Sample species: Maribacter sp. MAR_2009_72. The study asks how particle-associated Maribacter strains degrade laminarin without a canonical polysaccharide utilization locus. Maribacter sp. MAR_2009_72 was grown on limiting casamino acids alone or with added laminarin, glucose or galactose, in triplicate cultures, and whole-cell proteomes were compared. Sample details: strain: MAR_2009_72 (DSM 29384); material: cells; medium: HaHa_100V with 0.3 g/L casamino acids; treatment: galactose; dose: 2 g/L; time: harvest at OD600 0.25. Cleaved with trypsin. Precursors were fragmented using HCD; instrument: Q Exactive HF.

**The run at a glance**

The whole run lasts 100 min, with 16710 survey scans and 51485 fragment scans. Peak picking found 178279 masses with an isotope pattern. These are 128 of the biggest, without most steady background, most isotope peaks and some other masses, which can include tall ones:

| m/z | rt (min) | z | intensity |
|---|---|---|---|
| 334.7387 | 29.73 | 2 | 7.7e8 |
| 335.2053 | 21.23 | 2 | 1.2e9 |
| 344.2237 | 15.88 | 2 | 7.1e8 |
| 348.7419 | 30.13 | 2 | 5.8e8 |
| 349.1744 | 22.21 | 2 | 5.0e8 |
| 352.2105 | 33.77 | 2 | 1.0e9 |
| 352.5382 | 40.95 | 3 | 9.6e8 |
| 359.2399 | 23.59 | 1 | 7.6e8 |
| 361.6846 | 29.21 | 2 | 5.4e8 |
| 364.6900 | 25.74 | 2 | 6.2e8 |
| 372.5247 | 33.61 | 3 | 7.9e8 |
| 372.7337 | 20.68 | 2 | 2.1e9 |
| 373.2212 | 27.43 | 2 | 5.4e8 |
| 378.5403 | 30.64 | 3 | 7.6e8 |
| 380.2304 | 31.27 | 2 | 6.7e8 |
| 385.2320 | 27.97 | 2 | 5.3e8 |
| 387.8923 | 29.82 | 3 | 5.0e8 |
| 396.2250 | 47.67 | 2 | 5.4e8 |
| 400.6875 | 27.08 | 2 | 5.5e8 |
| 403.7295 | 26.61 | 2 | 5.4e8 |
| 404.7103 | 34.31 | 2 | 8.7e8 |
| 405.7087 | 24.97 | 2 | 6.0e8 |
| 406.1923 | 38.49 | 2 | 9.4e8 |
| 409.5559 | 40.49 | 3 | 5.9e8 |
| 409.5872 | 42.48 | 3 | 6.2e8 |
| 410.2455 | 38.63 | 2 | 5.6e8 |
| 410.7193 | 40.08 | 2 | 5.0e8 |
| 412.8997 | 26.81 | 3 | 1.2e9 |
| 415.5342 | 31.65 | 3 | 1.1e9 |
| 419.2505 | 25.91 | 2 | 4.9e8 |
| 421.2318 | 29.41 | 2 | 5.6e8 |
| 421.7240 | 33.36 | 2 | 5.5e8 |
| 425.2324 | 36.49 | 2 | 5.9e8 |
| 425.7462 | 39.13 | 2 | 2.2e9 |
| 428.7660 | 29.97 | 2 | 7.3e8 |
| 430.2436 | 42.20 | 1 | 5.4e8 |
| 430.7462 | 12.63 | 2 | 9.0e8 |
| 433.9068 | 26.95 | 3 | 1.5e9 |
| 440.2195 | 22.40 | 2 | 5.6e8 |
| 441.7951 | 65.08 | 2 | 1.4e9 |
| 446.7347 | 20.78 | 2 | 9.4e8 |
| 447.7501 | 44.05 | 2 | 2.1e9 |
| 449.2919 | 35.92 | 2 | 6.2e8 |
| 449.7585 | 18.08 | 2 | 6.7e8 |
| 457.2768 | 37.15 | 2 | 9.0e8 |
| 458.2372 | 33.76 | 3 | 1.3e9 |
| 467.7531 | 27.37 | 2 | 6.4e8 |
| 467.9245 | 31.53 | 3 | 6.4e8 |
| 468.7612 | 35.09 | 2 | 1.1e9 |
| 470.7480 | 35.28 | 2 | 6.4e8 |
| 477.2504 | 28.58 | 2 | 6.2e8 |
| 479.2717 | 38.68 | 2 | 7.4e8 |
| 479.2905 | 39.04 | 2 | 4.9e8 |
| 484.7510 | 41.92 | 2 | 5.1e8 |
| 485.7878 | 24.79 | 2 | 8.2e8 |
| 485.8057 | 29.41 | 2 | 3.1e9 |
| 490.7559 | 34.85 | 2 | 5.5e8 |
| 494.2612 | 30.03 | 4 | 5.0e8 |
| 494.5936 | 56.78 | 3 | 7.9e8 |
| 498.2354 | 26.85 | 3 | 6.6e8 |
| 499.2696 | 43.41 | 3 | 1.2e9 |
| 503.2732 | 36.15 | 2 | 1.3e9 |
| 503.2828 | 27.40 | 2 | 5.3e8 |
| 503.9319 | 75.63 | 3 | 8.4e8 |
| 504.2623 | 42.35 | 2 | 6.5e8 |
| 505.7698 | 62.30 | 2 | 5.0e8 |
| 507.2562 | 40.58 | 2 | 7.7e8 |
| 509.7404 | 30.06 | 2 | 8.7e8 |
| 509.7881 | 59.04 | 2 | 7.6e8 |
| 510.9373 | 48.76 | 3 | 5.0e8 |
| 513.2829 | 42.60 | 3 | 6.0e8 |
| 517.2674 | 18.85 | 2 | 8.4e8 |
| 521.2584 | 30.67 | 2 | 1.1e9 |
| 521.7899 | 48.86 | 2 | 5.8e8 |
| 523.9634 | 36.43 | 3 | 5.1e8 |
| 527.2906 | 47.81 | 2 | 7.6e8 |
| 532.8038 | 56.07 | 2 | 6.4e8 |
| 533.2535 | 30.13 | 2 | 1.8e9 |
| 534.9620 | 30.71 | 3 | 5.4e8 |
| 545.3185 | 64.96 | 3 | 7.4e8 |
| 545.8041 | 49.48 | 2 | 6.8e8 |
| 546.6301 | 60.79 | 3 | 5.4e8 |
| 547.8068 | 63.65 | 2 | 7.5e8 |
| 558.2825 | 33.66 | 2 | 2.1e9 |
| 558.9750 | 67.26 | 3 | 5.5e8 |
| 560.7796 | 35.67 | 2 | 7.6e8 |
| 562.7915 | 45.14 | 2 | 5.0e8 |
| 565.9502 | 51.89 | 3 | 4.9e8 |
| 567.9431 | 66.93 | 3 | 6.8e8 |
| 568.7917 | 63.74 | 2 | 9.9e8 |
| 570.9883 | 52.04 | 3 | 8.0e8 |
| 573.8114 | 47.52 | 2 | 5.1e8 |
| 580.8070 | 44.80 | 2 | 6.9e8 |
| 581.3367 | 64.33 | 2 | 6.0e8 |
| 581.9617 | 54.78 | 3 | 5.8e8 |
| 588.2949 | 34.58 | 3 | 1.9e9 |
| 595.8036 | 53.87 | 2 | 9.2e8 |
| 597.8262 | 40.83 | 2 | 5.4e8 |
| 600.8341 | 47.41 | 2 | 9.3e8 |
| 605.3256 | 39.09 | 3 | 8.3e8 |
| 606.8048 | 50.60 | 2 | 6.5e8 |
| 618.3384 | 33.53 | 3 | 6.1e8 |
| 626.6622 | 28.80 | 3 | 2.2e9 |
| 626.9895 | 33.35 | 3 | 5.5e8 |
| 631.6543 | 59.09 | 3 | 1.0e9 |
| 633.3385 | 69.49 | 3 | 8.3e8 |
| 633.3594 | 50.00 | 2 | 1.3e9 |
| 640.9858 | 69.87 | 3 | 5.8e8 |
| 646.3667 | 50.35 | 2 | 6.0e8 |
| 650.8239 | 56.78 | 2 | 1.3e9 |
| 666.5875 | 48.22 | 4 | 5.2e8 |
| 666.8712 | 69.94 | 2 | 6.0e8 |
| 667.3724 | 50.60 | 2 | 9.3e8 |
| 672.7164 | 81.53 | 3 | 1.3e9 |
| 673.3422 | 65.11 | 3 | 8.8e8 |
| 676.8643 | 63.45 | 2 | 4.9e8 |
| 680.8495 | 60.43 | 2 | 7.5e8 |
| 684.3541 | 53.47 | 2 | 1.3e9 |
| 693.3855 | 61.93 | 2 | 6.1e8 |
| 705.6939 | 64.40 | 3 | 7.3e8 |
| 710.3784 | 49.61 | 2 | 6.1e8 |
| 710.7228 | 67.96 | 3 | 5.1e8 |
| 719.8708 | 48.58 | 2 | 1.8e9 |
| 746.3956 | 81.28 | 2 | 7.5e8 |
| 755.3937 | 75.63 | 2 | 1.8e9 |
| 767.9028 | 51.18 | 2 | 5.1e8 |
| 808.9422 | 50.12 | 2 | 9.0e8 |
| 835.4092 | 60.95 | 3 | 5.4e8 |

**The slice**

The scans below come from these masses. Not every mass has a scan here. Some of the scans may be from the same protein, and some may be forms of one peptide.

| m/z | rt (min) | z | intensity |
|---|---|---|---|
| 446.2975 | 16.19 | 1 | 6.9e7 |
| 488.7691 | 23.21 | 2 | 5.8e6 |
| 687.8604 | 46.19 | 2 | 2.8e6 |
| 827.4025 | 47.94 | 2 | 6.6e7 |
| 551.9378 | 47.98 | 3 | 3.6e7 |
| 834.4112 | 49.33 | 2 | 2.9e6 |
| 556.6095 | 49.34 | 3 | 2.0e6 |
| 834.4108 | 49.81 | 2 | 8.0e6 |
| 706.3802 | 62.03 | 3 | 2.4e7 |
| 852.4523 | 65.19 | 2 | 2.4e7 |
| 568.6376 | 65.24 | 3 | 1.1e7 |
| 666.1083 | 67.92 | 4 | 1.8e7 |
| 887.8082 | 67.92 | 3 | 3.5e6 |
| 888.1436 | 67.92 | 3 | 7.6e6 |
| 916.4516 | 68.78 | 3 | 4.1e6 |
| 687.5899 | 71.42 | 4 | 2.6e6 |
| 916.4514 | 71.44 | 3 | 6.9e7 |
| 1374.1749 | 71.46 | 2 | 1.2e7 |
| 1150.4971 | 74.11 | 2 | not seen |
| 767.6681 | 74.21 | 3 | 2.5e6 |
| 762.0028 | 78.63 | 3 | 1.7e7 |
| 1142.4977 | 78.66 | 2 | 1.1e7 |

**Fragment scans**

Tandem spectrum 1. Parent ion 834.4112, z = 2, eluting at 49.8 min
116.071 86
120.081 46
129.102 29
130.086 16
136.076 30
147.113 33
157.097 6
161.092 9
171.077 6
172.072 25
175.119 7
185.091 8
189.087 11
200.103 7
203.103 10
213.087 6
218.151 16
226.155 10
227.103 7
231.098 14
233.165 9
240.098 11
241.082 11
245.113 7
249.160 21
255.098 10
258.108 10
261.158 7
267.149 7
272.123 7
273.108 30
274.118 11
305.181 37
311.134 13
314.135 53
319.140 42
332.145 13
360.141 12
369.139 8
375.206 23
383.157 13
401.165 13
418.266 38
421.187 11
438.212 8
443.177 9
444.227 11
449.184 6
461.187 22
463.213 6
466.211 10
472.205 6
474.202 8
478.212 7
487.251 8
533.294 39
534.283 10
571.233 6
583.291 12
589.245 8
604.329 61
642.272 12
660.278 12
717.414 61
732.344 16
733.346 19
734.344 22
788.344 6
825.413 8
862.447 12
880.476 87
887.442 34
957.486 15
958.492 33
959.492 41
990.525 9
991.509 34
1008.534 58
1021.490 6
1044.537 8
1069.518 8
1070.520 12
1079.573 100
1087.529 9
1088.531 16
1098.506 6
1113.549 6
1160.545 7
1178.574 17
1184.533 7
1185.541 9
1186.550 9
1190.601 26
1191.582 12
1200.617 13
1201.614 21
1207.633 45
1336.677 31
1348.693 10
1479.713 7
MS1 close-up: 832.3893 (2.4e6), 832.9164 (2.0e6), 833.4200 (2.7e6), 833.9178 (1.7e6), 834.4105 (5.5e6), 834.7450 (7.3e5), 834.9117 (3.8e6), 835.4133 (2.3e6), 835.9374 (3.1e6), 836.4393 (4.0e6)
Explained peaks: 1079.573 (y10), 880.476 (y8), 604.329 (y6), 717.414 (y7), 1008.534 (y9), 314.135 (b3-H2O), 1207.633 (y11), 533.294 (y5), 418.266 (y4), 305.181 (y3), 991.509 (y9-NH3), 147.113 (y1), 1336.677 (y12), 273.108 (int E(me)E), 136.076 (Y immonium), 129.102 (y1-H2O), 1190.601 (y11-NH3), 461.187 (b4), 130.086 (y1-NH3), 218.151 (y2), 231.098 (int SE(me)), 383.157 (int E(me)EQ-H2O), 332.145 (b3), 401.165 (int E(me)EQ), 642.272 (b6-H2O), 360.141 (int SE(me)E), 660.278 (b6), 189.087 (b2), 240.098 (int EQ-H2O), 203.103 (int SE(me)-CO), 255.098 (int E(me)E-H2O), 258.108 (int EQ), 161.092 (a2), 990.525 (y9-H2O), 443.177 (b4-H2O), 589.245 (b5), 245.113 (int E(me)E-CO), 200.103 (int QA), 171.077 (b2-H2O), 472.205 (int E(me)EQA), 788.344 (b7), 571.233 (b5-H2O), 213.087 (int SE(me)-H2O)
Shortlist:
#1 TSE(me)EQAQYLADLSAK (strong, 85%)
From: Enolase (eno, A0A1H4NCQ0, Maribacter dokdonensis)

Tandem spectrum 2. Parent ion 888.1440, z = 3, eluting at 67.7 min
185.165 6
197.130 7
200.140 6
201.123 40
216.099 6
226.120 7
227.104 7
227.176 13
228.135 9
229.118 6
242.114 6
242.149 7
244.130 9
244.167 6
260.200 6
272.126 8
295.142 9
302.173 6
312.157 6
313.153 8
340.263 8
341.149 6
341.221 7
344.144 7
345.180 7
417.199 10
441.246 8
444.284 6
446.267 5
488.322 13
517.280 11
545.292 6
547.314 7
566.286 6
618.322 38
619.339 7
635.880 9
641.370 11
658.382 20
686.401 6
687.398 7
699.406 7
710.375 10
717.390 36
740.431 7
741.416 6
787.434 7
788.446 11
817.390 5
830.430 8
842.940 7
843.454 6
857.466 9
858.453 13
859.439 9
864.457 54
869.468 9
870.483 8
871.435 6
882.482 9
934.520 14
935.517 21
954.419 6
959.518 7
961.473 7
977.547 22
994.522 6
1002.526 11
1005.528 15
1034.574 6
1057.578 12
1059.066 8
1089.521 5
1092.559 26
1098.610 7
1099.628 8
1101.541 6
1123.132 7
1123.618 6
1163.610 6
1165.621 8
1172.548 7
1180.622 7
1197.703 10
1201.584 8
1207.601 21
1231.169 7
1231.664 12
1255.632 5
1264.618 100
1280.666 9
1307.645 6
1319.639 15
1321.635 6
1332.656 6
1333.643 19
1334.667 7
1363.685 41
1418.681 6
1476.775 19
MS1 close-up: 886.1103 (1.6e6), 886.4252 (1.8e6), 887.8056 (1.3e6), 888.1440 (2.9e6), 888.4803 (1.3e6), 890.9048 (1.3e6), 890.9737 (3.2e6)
Explained peaks: 1264.618 (y11), 864.457 (y7), 1363.685 (y12), 201.123 (b2), 618.322 (y5), 717.390 (y6), 1092.559 (y9), 977.547 (y8), 1207.601 (y10), 658.382 (b6), 1476.775 (y13), 1231.664 (y22 2+ 13C), 1057.578 (b10), 1002.526 (y18 2+), 517.280 (y4), 417.199 (b4), 228.135 (int VQ), 244.130 (int DK), 272.126 (int VGD), 830.430 (b8), 1059.066 (y19 2+), 842.940 (b16 2+), 1231.169 (y22 2+), 341.221 (int VQL), 345.180 (int TDK), 242.149 (int QL), 1123.132 (y20 2+), 959.518 (y8-H2O), 1180.622 (y21 2+), 344.144 (int DDL), 699.406 (b13 2+), 302.173 (b3), 843.454 (y15-H2O 2+), 200.140 (int VQ-CO), 216.099 (int TN), 545.292 (b5), 229.118 (int DL)
Shortlist:
#1 SLTDKIGDKVQLVGDDLFVTNVER picked at isotope +1 (very strong, 99%)
From: Enolase (eno, A0A1H4NCQ0, Maribacter dokdonensis)

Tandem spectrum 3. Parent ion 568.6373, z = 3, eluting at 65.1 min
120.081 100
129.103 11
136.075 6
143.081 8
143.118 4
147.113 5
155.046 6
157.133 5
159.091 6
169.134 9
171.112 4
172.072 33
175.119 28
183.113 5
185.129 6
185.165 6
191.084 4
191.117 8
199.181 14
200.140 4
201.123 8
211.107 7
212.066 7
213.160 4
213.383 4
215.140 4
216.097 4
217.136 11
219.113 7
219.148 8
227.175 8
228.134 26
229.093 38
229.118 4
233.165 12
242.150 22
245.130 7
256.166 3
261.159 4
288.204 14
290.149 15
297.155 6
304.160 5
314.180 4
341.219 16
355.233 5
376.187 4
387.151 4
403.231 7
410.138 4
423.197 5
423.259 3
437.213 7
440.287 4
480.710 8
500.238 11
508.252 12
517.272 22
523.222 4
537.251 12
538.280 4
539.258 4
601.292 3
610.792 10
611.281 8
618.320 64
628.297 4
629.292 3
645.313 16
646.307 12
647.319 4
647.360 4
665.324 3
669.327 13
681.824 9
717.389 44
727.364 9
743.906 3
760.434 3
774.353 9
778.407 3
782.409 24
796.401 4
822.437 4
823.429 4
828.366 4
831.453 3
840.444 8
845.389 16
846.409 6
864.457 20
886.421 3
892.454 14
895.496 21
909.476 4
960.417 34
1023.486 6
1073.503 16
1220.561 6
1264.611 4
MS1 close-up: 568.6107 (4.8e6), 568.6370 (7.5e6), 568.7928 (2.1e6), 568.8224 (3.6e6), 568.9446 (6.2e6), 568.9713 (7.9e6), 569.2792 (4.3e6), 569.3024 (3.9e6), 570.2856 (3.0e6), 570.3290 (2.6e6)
Explained peaks: 120.081 (F immonium), 618.320 (y5), 717.389 (y6), 175.119 (y1), 228.134 (b2), 517.272 (y4), 864.457 (y7), 341.219 (b3), 727.364 (b7), 840.444 (b8), 403.231 (y3), 211.107 (b2-NH3), 304.160 (y2), 200.140 (a2), 376.187 (int DLF), 387.151 (int VGDD), 1264.611 (y11), 538.280 (y9-NH3 2+), 440.287 (b4), 822.437 (b8-H2O), 423.259 (b4-NH3), 601.292 (y5-NH3)
Shortlist:
#1 VQLVGDDLFVTNVER (very strong, 99%)
From: Enolase (eno, A0A1H4NCQ0, Maribacter dokdonensis)
Apparently also in the isolation window: NGGIAAFIDAEHAFDR (3+), giving 172.072 (b2), 229.093 (b3), 437.213 (y3), 508.252 (y4), 645.313 (y5), 774.353 (y6), 845.389 (y7), 960.417 (y8), 1073.503 (y9)

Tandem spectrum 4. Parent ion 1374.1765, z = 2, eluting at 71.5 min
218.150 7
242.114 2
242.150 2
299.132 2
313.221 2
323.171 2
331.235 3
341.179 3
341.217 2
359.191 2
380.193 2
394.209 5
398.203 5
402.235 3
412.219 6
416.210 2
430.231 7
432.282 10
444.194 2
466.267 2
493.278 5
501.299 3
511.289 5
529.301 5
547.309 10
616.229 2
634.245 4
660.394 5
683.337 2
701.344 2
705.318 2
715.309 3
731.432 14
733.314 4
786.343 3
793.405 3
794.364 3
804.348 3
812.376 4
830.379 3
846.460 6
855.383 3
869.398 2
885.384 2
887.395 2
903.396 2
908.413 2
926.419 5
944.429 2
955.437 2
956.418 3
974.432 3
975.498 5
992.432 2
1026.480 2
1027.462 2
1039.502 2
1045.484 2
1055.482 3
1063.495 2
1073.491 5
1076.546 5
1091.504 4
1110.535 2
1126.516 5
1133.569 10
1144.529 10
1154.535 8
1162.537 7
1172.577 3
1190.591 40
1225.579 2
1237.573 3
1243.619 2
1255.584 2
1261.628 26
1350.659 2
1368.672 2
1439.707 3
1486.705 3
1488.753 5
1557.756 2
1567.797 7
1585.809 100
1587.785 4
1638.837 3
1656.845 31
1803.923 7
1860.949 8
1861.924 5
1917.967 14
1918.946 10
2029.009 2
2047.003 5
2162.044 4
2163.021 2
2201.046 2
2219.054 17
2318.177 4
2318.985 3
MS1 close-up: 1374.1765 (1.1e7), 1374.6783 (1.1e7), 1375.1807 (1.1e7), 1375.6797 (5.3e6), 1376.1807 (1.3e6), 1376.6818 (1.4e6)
Explained peaks: 1585.809 (y16), 1190.591 (y12), 1656.845 (y17), 1261.628 (y13), 2219.054 (y23), 1917.967 (y20), 731.432 (y7), 547.309 (y5), 432.282 (y4), 1133.569 (y11), 1144.529 (b13-H2O), 1860.949 (y19), 1162.537 (b13), 1567.797 (y16-H2O), 430.231 (b5), 1803.923 (y18), 218.150 (y2), 846.460 (y8), 412.219 (b5-H2O), 2047.003 (y21), 1073.491 (b12-H2O), 926.419 (b11-H2O), 511.289 (b6-H2O), 529.301 (b6), 1488.753 (y15), 660.394 (y6), 975.498 (y9), 1076.546 (y10), 812.376 (b9-H2O), 1091.504 (b12), 2162.044 (y22), 1486.705 (b16), 341.179 (b4-H2O), 331.235 (y3), 402.235 (a5), 793.405 (y16 2+), 1638.837 (y17-H2O), 1172.577 (y12-H2O), 944.429 (b11), 1557.756 (b17), 701.344 (b8), 2029.009 (y21-H2O), 869.398 (b10-H2O), 242.150 (int LAG), 1243.619 (y13-H2O), 2201.046 (b24), 683.337 (b8-H2O), 359.191 (b4)
Shortlist:
#1 GLSTAVGDEGGFAPNLAGGTEDALDTIAK (very strong, 99%)
From: Enolase (eno, A0A1H4NCQ0, Maribacter dokdonensis)

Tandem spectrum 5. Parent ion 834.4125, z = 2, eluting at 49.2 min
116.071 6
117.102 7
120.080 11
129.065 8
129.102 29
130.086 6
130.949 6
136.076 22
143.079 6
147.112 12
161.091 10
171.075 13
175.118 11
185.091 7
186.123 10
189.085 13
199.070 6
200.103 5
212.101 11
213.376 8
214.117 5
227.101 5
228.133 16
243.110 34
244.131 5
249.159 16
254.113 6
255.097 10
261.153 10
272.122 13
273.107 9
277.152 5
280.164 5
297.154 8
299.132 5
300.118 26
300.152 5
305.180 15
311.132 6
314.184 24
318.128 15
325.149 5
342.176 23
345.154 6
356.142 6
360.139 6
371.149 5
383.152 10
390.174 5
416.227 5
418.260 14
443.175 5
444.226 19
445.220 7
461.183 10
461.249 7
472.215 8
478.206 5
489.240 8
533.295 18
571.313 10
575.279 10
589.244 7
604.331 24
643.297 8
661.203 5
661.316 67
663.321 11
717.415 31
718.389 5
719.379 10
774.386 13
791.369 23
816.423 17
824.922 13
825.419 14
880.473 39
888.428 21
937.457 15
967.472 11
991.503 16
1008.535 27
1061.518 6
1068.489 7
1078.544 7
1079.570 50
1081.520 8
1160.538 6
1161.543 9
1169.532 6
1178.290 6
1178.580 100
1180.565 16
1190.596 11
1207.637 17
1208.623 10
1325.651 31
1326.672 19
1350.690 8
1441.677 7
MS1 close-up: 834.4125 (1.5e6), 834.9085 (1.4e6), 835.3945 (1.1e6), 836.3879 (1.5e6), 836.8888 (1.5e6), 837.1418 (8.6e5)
The same precursor as scan 1. A modification may sit on another residue here, which would move the fragments between the two sites. Recurring here: scan 1's y4, y5, y6, y7, y8, y9, y10 and y11.
Explained peaks: 1079.570 (y10), 880.473 (y8), 717.415 (y7), 129.102 (y1-H2O), 1008.535 (y9), 300.118 (b3-H2O), 604.331 (y6), 136.076 (Y immonium), 533.295 (y5), 1207.637 (y11), 991.503 (y9-NH3), 318.128 (b3), 305.180 (y3), 825.419 (precursor-H2O 2+), 418.260 (y4), 171.075 (b2-H2O), 189.085 (b2), 147.112 (y1), 1190.596 (y11-NH3), 461.183 (b4), 161.091 (a2), 1350.690 (y12), 589.244 (b5), 130.086 (y1-NH3), 360.139 (int SEE(me)), 300.152 (int LAD), 443.175 (b4-H2O)
Shortlist:
#1 TSEE(me)QAQYLADLSAK (strong, 90%)
From: Enolase (eno, A0A1H4NCQ0, Maribacter dokdonensis)

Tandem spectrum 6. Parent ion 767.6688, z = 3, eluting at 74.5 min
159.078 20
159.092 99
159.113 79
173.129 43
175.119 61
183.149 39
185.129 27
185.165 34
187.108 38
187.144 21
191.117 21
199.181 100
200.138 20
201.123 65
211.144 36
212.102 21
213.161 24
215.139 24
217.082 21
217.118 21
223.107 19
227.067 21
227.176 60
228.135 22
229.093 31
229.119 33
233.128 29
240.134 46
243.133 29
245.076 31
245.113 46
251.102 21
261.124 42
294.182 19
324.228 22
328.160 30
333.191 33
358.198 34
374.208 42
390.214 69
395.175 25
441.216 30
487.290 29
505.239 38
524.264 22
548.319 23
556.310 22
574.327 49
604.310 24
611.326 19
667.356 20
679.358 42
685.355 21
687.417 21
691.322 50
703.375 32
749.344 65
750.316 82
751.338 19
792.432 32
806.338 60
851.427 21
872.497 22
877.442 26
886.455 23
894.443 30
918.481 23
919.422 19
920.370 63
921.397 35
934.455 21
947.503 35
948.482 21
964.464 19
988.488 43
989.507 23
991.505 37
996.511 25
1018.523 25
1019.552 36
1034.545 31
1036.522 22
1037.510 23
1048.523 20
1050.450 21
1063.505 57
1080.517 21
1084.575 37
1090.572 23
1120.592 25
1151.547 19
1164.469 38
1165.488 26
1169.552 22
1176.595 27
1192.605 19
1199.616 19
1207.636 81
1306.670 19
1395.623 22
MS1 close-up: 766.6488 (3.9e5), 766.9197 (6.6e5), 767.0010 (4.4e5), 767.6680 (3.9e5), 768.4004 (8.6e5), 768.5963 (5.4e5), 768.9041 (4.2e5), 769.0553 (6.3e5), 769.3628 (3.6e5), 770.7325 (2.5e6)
Explained peaks: 159.092 (W immonium), 390.214 (y3), 806.338 (y6), 691.322 (y5), 574.327 (b5), 988.488 (b9), 374.208 (b3), 261.124 (b2), 505.239 (y4), 1164.469 (y9), 333.191 (y2), 487.290 (b4), 233.128 (a2), 556.310 (b5-H2O), 687.417 (b6)
Shortlist:
#1 YPIISIEDGM(ox)DENDWDGWK picked at isotope +2 (very strong, 99%)
From: Enolase (eno, A0A1H4NCQ0, Maribacter dokdonensis)

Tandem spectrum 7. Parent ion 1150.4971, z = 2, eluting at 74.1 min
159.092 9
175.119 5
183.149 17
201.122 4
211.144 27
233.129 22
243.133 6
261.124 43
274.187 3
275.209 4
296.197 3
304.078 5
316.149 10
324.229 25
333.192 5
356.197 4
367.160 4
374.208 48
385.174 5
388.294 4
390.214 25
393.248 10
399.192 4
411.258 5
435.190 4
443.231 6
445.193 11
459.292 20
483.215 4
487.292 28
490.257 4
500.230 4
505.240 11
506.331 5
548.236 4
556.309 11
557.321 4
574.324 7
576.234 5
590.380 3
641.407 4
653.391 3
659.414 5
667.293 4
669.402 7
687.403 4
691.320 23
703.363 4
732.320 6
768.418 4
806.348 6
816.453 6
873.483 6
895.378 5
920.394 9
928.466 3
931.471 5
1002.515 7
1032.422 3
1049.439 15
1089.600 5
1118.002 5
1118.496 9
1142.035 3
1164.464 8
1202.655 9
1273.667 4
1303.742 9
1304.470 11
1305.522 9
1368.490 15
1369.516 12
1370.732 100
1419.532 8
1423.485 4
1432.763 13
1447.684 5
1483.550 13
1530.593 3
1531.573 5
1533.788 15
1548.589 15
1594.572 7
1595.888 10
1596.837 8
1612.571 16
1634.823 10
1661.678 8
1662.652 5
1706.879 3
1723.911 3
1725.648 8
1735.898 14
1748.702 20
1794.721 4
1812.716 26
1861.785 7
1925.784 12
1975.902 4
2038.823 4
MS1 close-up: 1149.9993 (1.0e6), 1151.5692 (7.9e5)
Explained peaks: 374.208 (b3), 261.124 (b2), 487.292 (b4), 1812.716 (y15), 390.214 (y3), 324.229 (int PII), 691.320 (y5), 233.129 (a2), 1748.702 (y15-CH4SO), 1612.571 (y13), 1049.439 (y8), 1368.490 (y11), 1548.589 (y13-CH4SO), 1483.550 (y12), 1925.784 (y16), 445.193 (int SIED), 505.240 (y4), 556.309 (b5-H2O), 920.394 (y7), 159.092 (W immonium), 1118.496 (precursor-CH4SO 2+ 13C), 1164.464 (y9), 1725.648 (y14), 1661.678 (y14-CH4SO), 669.402 (b6-H2O), 574.324 (b5), 1594.572 (y13-H2O), 1861.785 (y16-CH4SO), 806.348 (y6), 816.453 (b7), 659.414 (a6), 411.258 (int PIIS), 1118.002 (precursor-CH4SO 2+), 931.471 (b8), 333.192 (y2), 687.403 (b6), 356.197 (b3-H2O), 1794.721 (b15), 653.391 (int PIISIE), 1032.422 (y8-NH3)
Shortlist:
#1 YPIISIEDGM(ox)DENDWDGWK picked at isotope +1 (very strong, 99%)
From: Enolase (eno, A0A1H4NCQ0, Maribacter dokdonensis)

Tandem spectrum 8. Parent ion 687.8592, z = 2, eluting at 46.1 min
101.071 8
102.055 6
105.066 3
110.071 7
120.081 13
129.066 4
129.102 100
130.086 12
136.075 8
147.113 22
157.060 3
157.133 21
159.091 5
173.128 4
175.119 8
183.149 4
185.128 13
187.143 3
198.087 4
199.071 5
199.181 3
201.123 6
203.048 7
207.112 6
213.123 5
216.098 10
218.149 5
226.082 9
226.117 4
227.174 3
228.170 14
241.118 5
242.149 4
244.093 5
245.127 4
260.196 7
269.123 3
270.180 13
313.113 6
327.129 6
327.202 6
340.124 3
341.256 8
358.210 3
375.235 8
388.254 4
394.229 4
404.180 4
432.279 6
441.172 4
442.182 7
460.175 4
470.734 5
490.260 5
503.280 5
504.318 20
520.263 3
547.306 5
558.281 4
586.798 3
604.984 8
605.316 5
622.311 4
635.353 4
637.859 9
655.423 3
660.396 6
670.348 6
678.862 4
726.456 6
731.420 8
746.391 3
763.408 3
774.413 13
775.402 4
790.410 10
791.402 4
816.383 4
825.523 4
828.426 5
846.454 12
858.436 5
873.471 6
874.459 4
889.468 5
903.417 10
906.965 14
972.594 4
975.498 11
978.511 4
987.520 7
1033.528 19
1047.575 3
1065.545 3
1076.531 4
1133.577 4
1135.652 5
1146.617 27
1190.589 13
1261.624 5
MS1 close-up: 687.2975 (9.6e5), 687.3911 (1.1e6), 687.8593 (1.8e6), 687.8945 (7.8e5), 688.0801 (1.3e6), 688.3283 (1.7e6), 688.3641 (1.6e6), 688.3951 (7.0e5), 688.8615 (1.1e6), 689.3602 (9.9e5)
Against scan 4, the neutral mass is about 1372.63 Da lighter. Shared peaks include that scan's y5, y6, y7, y8, y9, y11, y12 and y13.
Explained peaks: 129.102 (y1-H2O), 147.113 (y1), 157.133 (a2), 1190.589 (y12), 185.128 (b2), 130.086 (y1-NH3), 846.454 (y8), 975.498 (y9), 216.098 (int GGT), 731.420 (y7), 660.396 (y6), 102.055 (E immonium), 432.279 (y4), 201.123 (y2-NH3), 547.306 (y5), 218.149 (y2), 1261.624 (y13), 198.087 (int GGT-H2O), 242.149 (b3), 558.281 (y11-H2O 2+), 622.311 (y13-H2O 2+), 1133.577 (y11), 586.798 (y12-H2O 2+)
Shortlist:
#1 LAGGTEDALDTIAK (very strong, 99%)
From: Enolase (eno, A0A1H4NCQ0, Maribacter dokdonensis)

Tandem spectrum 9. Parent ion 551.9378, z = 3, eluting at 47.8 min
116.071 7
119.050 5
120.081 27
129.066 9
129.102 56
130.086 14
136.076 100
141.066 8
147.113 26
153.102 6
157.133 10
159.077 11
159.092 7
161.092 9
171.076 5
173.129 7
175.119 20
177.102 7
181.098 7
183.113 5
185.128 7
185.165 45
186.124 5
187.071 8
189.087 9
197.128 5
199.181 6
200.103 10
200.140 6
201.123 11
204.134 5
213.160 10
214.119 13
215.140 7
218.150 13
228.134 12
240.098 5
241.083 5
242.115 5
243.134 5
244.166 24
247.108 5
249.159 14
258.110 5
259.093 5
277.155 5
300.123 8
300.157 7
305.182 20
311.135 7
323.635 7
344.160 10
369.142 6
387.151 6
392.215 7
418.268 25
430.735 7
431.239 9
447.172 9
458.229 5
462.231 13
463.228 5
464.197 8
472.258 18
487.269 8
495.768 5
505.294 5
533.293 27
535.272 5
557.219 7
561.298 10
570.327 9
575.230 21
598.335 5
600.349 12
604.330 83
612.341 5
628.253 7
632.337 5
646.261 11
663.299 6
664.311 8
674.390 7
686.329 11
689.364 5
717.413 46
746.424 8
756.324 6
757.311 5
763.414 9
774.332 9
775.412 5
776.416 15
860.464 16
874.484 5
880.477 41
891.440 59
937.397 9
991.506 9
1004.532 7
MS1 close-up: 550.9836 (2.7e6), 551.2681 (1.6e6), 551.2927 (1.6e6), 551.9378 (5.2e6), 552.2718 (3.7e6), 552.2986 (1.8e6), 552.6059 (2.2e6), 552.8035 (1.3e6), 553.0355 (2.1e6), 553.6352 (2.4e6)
Compared with scan 1, this peptide measures about 14.02 Da lighter. The peaks in common include that scan's y1, y2, y3, y4, y5, y6, y7 and y8. Shifted by that mass: that scan's b4 to 447.172, b5 to 575.230, b7 to 774.332.
Explained peaks: 136.076 (Y immonium), 604.330 (y6), 129.102 (y1-H2O), 717.413 (y7), 880.477 (y8), 533.293 (y5), 147.113 (y1), 418.268 (y4), 575.230 (b5), 305.182 (y3), 130.086 (y1-NH3), 249.159 (int YL-CO), 218.150 (y2), 201.123 (y2-NH3), 159.077 (int SA), 157.133 (int LA-CO), 200.103 (int QA), 189.087 (b2), 937.397 (b8), 447.172 (b4), 161.092 (a2), 991.506 (y9-NH3), 774.332 (b7), 141.066 (int SA-H2O), 187.071 (int AD), 557.219 (b5-H2O), 185.128 (int LA), 300.157 (int LAD), 628.253 (b6-H2O), 369.142 (int EEQ-H2O), 200.140 (y2-H2O), 387.151 (int EEQ), 277.155 (int YL), 258.110 (int EQ), 259.093 (int EE), 240.098 (int EQ-H2O), 495.768 (y9-H2O 2+), 241.083 (int EE-H2O), 171.076 (b2-H2O)
Shortlist:
#1 TSEEQAQYLADLSAK (very strong, 99%)
From: Enolase (eno, A0A1H4NCQ0, Maribacter dokdonensis)

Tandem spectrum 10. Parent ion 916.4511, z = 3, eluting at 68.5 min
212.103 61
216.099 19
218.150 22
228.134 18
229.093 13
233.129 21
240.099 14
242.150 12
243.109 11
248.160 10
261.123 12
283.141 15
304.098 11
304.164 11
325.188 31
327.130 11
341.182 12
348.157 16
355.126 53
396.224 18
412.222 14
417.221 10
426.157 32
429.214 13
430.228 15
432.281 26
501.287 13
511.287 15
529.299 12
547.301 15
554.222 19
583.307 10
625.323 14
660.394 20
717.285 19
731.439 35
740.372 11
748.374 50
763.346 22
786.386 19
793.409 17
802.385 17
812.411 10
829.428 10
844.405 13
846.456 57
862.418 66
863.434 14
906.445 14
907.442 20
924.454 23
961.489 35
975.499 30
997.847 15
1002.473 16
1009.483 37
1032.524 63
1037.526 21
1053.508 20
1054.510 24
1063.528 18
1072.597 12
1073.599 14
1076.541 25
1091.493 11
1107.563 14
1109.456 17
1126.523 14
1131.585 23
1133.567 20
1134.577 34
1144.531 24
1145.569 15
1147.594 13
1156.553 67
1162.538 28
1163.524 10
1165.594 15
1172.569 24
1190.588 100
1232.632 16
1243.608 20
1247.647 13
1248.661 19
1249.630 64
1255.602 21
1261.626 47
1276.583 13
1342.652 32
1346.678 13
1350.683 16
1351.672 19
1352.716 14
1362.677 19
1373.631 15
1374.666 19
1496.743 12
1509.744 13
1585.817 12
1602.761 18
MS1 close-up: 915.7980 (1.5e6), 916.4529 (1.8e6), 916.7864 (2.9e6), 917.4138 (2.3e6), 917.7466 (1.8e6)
Same neutral mass as scan 4, in a different charge state, but 3 min earlier. The peaks in common include that scan's y8, y9, y10, y11, y12, y13, y16 and y16 2+.
Explained peaks: 1190.588 (y12), 846.456 (y8), 1261.626 (y13), 731.439 (y7), 325.188 (int PNL), 975.499 (y9), 1162.538 (b13), 432.281 (y4), 1076.541 (y10), 1144.531 (b13-H2O), 1172.569 (y12-H2O), 218.150 (y2), 1243.608 (y13-H2O), 660.394 (y6), 1133.567 (y11), 216.099 (int GGT), 396.224 (int APNL), 228.134 (int AVG), 793.409 (y16 2+), 1373.631 (b15), 547.301 (y5), 283.141 (int APN), 430.228 (b5), 511.287 (b6-H2O), 412.222 (b5-H2O), 529.299 (b6), 242.150 (int LAG), 1585.817 (y16), 341.182 (b4-H2O), 1091.493 (b12), 829.428 (y8-NH3)
Shortlist:
#1 GLSTAVGDEGGFAPNLAGGTEDALDTIAK (very strong, 99%)
From: Enolase (eno, A0A1H4NCQ0, Maribacter dokdonensis)

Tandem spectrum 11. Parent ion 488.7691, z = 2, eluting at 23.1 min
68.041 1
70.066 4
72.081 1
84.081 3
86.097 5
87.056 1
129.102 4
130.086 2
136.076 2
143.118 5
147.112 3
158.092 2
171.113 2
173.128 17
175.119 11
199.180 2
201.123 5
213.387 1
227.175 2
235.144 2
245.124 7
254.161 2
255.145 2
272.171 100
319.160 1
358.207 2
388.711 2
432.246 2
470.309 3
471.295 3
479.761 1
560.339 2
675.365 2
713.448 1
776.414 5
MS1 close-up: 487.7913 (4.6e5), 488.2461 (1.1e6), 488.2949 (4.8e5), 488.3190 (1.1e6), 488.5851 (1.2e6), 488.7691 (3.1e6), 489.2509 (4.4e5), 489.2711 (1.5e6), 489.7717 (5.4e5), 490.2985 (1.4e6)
Explained peaks: 173.128 (a2), 776.414 (y7), 86.097 (L/I immonium), 201.123 (b2), 129.102 (y1-H2O), 147.112 (y1), 84.081 (K-NH3 immonium), 388.711 (y7 2+), 560.339 (y5), 675.365 (y6), 432.246 (y4), 130.086 (y1-NH3), 319.160 (y3), 479.761 (precursor-H2O 2+)
Shortlist:
#1 SLTDKIGDK (very strong, 99%)
From: Enolase (eno, A0A1H4NCQ0, Maribacter dokdonensis)

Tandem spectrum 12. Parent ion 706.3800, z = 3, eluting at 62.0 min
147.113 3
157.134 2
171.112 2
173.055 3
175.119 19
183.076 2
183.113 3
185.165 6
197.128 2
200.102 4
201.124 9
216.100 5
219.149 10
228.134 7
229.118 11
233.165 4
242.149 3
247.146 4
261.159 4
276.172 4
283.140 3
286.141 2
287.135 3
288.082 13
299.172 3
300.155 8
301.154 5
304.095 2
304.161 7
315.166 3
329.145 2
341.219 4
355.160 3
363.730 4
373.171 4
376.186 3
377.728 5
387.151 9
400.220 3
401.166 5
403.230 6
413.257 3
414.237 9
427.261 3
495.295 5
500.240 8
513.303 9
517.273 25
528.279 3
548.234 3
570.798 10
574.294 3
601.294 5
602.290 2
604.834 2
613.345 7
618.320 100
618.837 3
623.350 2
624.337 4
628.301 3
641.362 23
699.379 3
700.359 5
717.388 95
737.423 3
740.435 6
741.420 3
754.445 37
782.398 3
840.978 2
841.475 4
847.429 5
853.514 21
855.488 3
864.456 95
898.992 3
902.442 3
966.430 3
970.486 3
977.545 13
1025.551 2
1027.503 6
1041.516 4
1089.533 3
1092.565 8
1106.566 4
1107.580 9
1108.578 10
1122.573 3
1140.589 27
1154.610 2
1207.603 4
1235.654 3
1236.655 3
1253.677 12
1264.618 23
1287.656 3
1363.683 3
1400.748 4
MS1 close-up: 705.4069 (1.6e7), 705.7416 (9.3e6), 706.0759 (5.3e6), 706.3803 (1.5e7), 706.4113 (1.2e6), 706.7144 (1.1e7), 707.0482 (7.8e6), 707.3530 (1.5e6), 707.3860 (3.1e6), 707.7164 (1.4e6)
Relative to scan 3, the neutral mass is about 413.23 Da heavier. The peaks in common include that scan's y1, y2, y3, y4, y5, y6, y7 and y11. Moved by the same mass: scan 3's b2 to 641.362 (b6 here), b3 to 754.445 (b7 here), b4 to 853.514 (b8 here), b7 to 1140.589 (b11 here), b8 to 1253.677 (b12 here).
Explained peaks: 618.320 (y5), 864.456 (y7), 717.388 (y6), 754.445 (b7), 1140.589 (b11), 517.273 (y4), 1264.618 (y11), 641.362 (b6), 853.514 (b8), 175.119 (y1), 288.082 (int GDD), 977.545 (y8), 1253.677 (b12), 229.118 (int DL), 219.149 (int FV-CO), 570.798 (b11 2+), 201.124 (int VT), 513.303 (b5), 387.151 (int VGDD), 414.237 (b4), 1092.565 (y9), 228.134 (int VQ), 304.161 (y2), 403.230 (y3), 495.295 (b5-H2O), 700.359 (y6-NH3), 377.728 (b7 2+), 216.100 (int TN), 847.429 (y7-NH3), 301.154 (y5-NH3 2+), 601.294 (y5-NH3), 401.166 (int GDDL), 233.165 (int LF-CO), 247.146 (int FV), 1207.603 (y10), 341.219 (int VQL), 261.159 (int LF), 1400.748 (b13), 624.337 (b6-NH3), 183.113 (int VT-H2O), 737.423 (b7-NH3), 173.055 (int GD), 242.149 (int QL), 376.186 (int DLF), 315.166 (int VTN), 1122.573 (b11-H2O), 1363.683 (y12), 699.379 (y6-H2O), 1236.655 (b12-NH3), 427.261 (b8 2+), 287.135 (y2-NH3), 1235.654 (b12-H2O), 400.220 (int GDKV), 171.112 (b2), 286.141 (b3), 623.350 (b6-H2O)
Shortlist:
#1 IGDKVQLVGDDLFVTNVER (very strong, 99%)
From: Enolase (eno, A0A1H4NCQ0, Maribacter dokdonensis)

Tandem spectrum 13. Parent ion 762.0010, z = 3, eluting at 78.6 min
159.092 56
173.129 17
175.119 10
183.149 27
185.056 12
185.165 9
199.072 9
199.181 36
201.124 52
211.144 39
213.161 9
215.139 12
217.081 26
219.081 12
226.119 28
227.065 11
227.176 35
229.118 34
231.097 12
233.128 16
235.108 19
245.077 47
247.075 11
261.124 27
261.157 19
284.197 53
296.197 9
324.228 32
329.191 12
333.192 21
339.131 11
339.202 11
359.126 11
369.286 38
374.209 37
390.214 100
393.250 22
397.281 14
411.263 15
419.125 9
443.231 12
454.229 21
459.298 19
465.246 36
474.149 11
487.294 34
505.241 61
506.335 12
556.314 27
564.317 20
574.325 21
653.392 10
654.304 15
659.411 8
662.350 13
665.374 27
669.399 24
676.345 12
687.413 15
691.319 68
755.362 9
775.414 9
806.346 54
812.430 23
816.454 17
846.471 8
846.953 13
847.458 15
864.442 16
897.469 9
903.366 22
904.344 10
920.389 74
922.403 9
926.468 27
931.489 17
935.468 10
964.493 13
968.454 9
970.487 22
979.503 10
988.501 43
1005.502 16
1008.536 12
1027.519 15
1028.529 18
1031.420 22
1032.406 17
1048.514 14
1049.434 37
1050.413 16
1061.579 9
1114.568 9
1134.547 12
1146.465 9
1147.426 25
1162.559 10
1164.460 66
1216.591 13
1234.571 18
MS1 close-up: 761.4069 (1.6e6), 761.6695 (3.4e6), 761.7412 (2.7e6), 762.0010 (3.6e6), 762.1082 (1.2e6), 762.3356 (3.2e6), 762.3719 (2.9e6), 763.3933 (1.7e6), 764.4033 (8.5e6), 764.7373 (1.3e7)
Explained peaks: 390.214 (y3), 920.389 (y7), 691.319 (y5), 1164.460 (y9), 505.241 (y4), 159.092 (W immonium), 806.346 (y6), 201.124 (int IS), 245.077 (int ED), 988.501 (b9), 211.144 (int PI), 374.209 (b3), 1049.434 (y8), 199.181 (int II-CO), 227.176 (int II), 487.294 (b4), 324.228 (int PII), 183.149 (int PI-CO), 261.124 (b2), 556.314 (b5-H2O), 217.081 (int ED-CO), 1147.426 (y9-NH3), 669.399 (b6-H2O), 903.366 (y7-NH3), 970.487 (b9-H2O), 1031.420 (y8-H2O), 574.325 (b5), 333.192 (y2), 459.298 (a4), 1234.571 (b11), 1032.406 (y8-NH3), 173.129 (int IS-CO), 931.489 (b8), 816.454 (b7), 233.128 (a2), 687.413 (b6), 411.263 (int PIIS), 219.081 (int MD-CO), 227.065 (int ED-H2O), 474.149 (int DEND), 247.075 (int MD), 653.392 (int PIISIE), 419.125 (int DGMD), 1146.465 (y9-H2O), 659.411 (a6)
Shortlist:
#1 YPIISIEDGMDENDWDGWK picked at isotope +1 (very strong, 98%)
From: Enolase (eno, A0A1H4NCQ0, Maribacter dokdonensis)

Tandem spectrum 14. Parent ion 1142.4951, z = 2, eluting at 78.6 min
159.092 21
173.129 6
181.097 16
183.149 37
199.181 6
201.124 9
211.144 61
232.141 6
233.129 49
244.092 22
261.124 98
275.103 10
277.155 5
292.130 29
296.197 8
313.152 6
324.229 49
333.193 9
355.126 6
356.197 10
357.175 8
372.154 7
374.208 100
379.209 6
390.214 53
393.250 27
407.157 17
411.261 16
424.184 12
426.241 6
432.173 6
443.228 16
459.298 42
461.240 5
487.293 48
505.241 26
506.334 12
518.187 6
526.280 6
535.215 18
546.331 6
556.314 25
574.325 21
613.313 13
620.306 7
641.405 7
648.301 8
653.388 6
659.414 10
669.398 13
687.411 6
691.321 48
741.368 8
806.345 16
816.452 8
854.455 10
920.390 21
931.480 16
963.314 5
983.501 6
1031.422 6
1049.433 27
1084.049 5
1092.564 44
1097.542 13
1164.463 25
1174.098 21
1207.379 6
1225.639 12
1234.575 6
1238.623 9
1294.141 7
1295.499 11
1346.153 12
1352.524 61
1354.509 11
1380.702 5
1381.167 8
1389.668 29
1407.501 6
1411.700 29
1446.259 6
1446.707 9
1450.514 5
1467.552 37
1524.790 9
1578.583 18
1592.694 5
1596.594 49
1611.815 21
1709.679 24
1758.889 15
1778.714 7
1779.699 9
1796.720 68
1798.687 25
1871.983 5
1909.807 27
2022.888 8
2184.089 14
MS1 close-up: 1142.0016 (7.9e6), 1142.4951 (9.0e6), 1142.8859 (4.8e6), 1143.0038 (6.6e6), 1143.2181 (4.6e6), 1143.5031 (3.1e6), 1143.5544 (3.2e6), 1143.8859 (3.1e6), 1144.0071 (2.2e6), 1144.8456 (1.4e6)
Explained peaks: 374.208 (b3), 261.124 (b2), 1796.720 (y15), 1352.524 (y11), 211.144 (int PI), 390.214 (y3), 1596.594 (y13), 324.229 (int PII), 233.129 (a2), 691.321 (y5), 487.293 (b4), 459.298 (a4), 183.149 (int PI-CO), 1467.552 (y12), 1049.433 (y8), 1909.807 (y16), 505.241 (y4), 556.314 (b5-H2O), 1164.463 (y9), 1709.679 (y14), 244.092 (int EN), 920.390 (y7), 159.092 (W immonium), 574.325 (b5), 1578.583 (y13-H2O), 806.345 (y6), 931.480 (b8), 411.261 (int PIIS), 669.398 (b6-H2O), 1295.499 (y10), 356.197 (b3-H2O), 659.414 (a6), 201.124 (int IS), 333.193 (y2), 1779.699 (y15-NH3), 2022.888 (y17), 816.452 (b7), 1778.714 (y15-H2O), 653.388 (int PIISIE), 1031.422 (y8-H2O), 546.331 (a5), 1234.575 (b11), 687.411 (b6), 173.129 (int IS-CO), 1450.514 (y12-NH3), 1592.694 (b14)
Shortlist:
#1 YPIISIEDGMDENDWDGWK picked at isotope +1 (very strong, 99%)
From: Enolase (eno, A0A1H4NCQ0, Maribacter dokdonensis)

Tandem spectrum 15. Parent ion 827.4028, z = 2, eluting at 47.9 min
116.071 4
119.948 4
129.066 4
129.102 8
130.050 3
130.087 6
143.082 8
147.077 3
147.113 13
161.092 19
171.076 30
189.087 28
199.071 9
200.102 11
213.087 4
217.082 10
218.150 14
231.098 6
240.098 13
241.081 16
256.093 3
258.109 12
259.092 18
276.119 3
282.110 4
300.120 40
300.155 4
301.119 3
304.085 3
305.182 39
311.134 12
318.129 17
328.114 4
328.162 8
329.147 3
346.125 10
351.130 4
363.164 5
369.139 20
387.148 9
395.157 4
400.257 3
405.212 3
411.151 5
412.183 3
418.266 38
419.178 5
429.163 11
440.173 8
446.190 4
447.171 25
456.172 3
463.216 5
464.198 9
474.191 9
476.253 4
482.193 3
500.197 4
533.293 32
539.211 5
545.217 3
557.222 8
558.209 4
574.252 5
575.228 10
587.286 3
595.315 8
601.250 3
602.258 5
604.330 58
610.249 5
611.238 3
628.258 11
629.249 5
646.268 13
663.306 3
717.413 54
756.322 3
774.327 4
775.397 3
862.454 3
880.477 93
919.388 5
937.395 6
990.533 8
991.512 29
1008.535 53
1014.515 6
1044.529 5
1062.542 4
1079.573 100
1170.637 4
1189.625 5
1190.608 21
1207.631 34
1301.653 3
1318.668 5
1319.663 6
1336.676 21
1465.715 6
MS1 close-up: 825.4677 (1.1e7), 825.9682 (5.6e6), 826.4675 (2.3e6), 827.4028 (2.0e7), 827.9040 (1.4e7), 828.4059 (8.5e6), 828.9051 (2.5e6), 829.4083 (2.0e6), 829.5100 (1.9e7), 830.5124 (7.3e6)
Same neutral mass as scan 9, at another charge and at about the same time. The peaks in common include that scan's y1, y2, y3, y4, y5, y6, y7 and y8.
Explained peaks: 1079.573 (y10), 880.477 (y8), 604.330 (y6), 717.413 (y7), 1008.535 (y9), 300.120 (b3-H2O), 305.182 (y3), 418.266 (y4), 1207.631 (y11), 533.293 (y5), 171.076 (b2-H2O), 991.512 (y9-NH3), 189.087 (b2), 447.171 (b4), 1190.608 (y11-NH3), 1336.676 (y12), 161.092 (a2), 259.092 (int EE), 318.129 (b3), 241.081 (int EE-H2O), 218.150 (y2), 646.268 (b6), 147.113 (y1), 240.098 (int EQ-H2O), 311.134 (int EQA-H2O), 258.109 (int EQ), 628.258 (b6-H2O), 429.163 (b4-H2O), 200.102 (int QA), 217.082 (int SE), 575.228 (b5), 346.125 (int SEE), 199.071 (int SE-H2O), 990.533 (y9-H2O), 328.162 (int QAQ), 595.315 (y11-H2O 2+), 557.222 (b5-H2O), 129.102 (y1-H2O), 130.087 (y1-NH3), 1319.663 (y12-H2O 13C), 937.395 (b8), 231.098 (int EE-CO), 1465.715 (y13), 1189.625 (y11-H2O), 463.216 (int YLAD), 363.164 (int AQY), 419.178 (a4), 1318.668 (y12-H2O), 774.327 (b7), 328.114 (int SEE-H2O), 476.253 (int AQYL), 1062.542 (y10-NH3), 300.155 (int LAD), 558.209 (b5-NH3), 756.322 (b7-H2O), 400.257 (y4-H2O), 329.147 (int EQA), 405.212 (int QYL)
Shortlist:
#1 TSEEQAQYLADLSAK (very strong, 99%)
From: Enolase (eno, A0A1H4NCQ0, Maribacter dokdonensis)

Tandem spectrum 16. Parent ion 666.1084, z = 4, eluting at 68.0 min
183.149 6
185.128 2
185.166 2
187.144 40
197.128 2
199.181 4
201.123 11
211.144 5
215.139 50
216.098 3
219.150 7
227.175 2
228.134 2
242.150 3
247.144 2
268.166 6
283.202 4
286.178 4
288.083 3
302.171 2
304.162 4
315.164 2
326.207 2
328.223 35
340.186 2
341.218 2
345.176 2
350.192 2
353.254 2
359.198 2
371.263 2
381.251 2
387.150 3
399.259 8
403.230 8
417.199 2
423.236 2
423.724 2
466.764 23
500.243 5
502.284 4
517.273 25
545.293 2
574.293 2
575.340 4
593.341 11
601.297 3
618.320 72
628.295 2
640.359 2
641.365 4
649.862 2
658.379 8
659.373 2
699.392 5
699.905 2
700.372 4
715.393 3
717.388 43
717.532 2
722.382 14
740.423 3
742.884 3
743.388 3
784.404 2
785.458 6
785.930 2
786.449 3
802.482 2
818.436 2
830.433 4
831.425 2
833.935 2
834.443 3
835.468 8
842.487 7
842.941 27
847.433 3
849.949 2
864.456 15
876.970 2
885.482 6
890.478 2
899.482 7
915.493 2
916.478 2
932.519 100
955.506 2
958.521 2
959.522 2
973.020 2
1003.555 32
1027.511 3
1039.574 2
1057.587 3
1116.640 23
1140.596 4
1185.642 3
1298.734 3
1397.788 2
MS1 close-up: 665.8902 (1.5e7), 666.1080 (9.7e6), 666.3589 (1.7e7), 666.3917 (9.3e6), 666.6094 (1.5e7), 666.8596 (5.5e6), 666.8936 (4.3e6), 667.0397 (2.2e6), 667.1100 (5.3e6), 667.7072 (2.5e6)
Compared with scan 12, the neutral mass is about 544.29 Da heavier. The peaks in common include that scan's y2, y3, y4, y5, y6 and y7. Moved by the same mass: scan 12's b2 to 715.393 (b7 here), b3 to 830.433 (b8 here), b4 to 958.521 (b9 here), b5 to 1057.587 (b10 here), b6 to 1185.642 (b11 here).
Explained peaks: 618.320 (y5), 717.388 (y6), 842.941 (b16 2+), 517.273 (y4), 864.456 (y7), 201.123 (b2), 658.379 (b6), 403.230 (y3), 899.482 (b17 2+), 500.243 (y4-NH3), 830.433 (b8), 304.162 (y2), 847.433 (y7-NH3), 288.083 (int GDD), 834.443 (b16-H2O 2+ 13C), 1057.587 (b10), 601.297 (y5-NH3), 1185.642 (b11), 387.150 (int VGDD), 1298.734 (b12), 715.393 (b7), 302.171 (b3), 423.724 (y7-H2O 2+), 417.199 (b4), 890.478 (b17-H2O 2+), 545.293 (b5), 973.020 (b18 2+), 833.935 (b16-H2O 2+), 350.192 (y6-H2O 2+), 341.218 (int VQL), 345.176 (int TDK), 959.522 (y8-H2O), 359.198 (y6 2+), 315.164 (int VTN), 1397.788 (b13), 1039.574 (b10-H2O), 958.521 (b9)
Shortlist:
#1 SLTDKIGDKVQLVGDDLFVTNVER (very strong, 99%)
From: Enolase (eno, A0A1H4NCQ0, Maribacter dokdonensis)
Apparently also in the isolation window: TILAPIEGITFR (2+), giving 215.139 (b2), 328.223 (b3), 399.259 (b4), 423.236 (y3), 593.341 (y5), 722.382 (y6), 835.468 (y7), 932.519 (y8), 1003.555 (y9), 1116.640 (y10)

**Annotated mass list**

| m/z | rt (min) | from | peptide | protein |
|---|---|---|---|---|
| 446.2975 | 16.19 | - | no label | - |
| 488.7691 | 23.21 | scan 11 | SLTDKIGDK | eno |
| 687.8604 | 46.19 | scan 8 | LAGGTEDALDTIAK | eno |
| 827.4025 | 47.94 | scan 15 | TSEEQAQYLADLSAK | eno |
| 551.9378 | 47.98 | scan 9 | TSEEQAQYLADLSAK | eno |
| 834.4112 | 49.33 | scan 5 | TSEE(me)QAQYLADLSAK | eno |
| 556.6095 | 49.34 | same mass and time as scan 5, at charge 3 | TSEE(me)QAQYLADLSAK | eno |
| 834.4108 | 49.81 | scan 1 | TSE(me)EQAQYLADLSAK | eno |
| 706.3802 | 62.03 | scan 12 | IGDKVQLVGDDLFVTNVER | eno |
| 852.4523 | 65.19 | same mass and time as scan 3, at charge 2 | VQLVGDDLFVTNVER | eno |
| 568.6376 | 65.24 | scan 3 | VQLVGDDLFVTNVER | eno |
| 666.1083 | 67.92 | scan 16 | SLTDKIGDKVQLVGDDLFVTNVER | eno |
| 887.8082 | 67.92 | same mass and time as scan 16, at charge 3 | SLTDKIGDKVQLVGDDLFVTNVER | eno |
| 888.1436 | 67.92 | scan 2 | SLTDKIGDKVQLVGDDLFVTNVER picked at isotope +1 | eno |
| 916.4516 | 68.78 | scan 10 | GLSTAVGDEGGFAPNLAGGTEDALDTIAK | eno |
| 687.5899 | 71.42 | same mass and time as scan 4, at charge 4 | GLSTAVGDEGGFAPNLAGGTEDALDTIAK | eno |
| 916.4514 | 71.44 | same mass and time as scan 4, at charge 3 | GLSTAVGDEGGFAPNLAGGTEDALDTIAK | eno |
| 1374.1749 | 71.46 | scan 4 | GLSTAVGDEGGFAPNLAGGTEDALDTIAK | eno |
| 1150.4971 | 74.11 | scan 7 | YPIISIEDGM(ox)DENDWDGWK picked at isotope +1 | eno |
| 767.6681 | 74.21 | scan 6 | YPIISIEDGM(ox)DENDWDGWK picked at isotope +2 | eno |
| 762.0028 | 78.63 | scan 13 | YPIISIEDGMDENDWDGWK picked at isotope +1 | eno |
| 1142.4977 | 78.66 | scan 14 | YPIISIEDGMDENDWDGWK picked at isotope +1 | eno |

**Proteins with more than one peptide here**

- Scans 1, 2, 3, 4, 5, 6, 7, 8, 9, 10, 11, 12, 13, 14, 15 and 16: 8 peptides of Enolase (eno, A0A1H4NCQ0, Maribacter dokdonensis). These scans cover residues 196-224 and 268-325 of its 430 residues.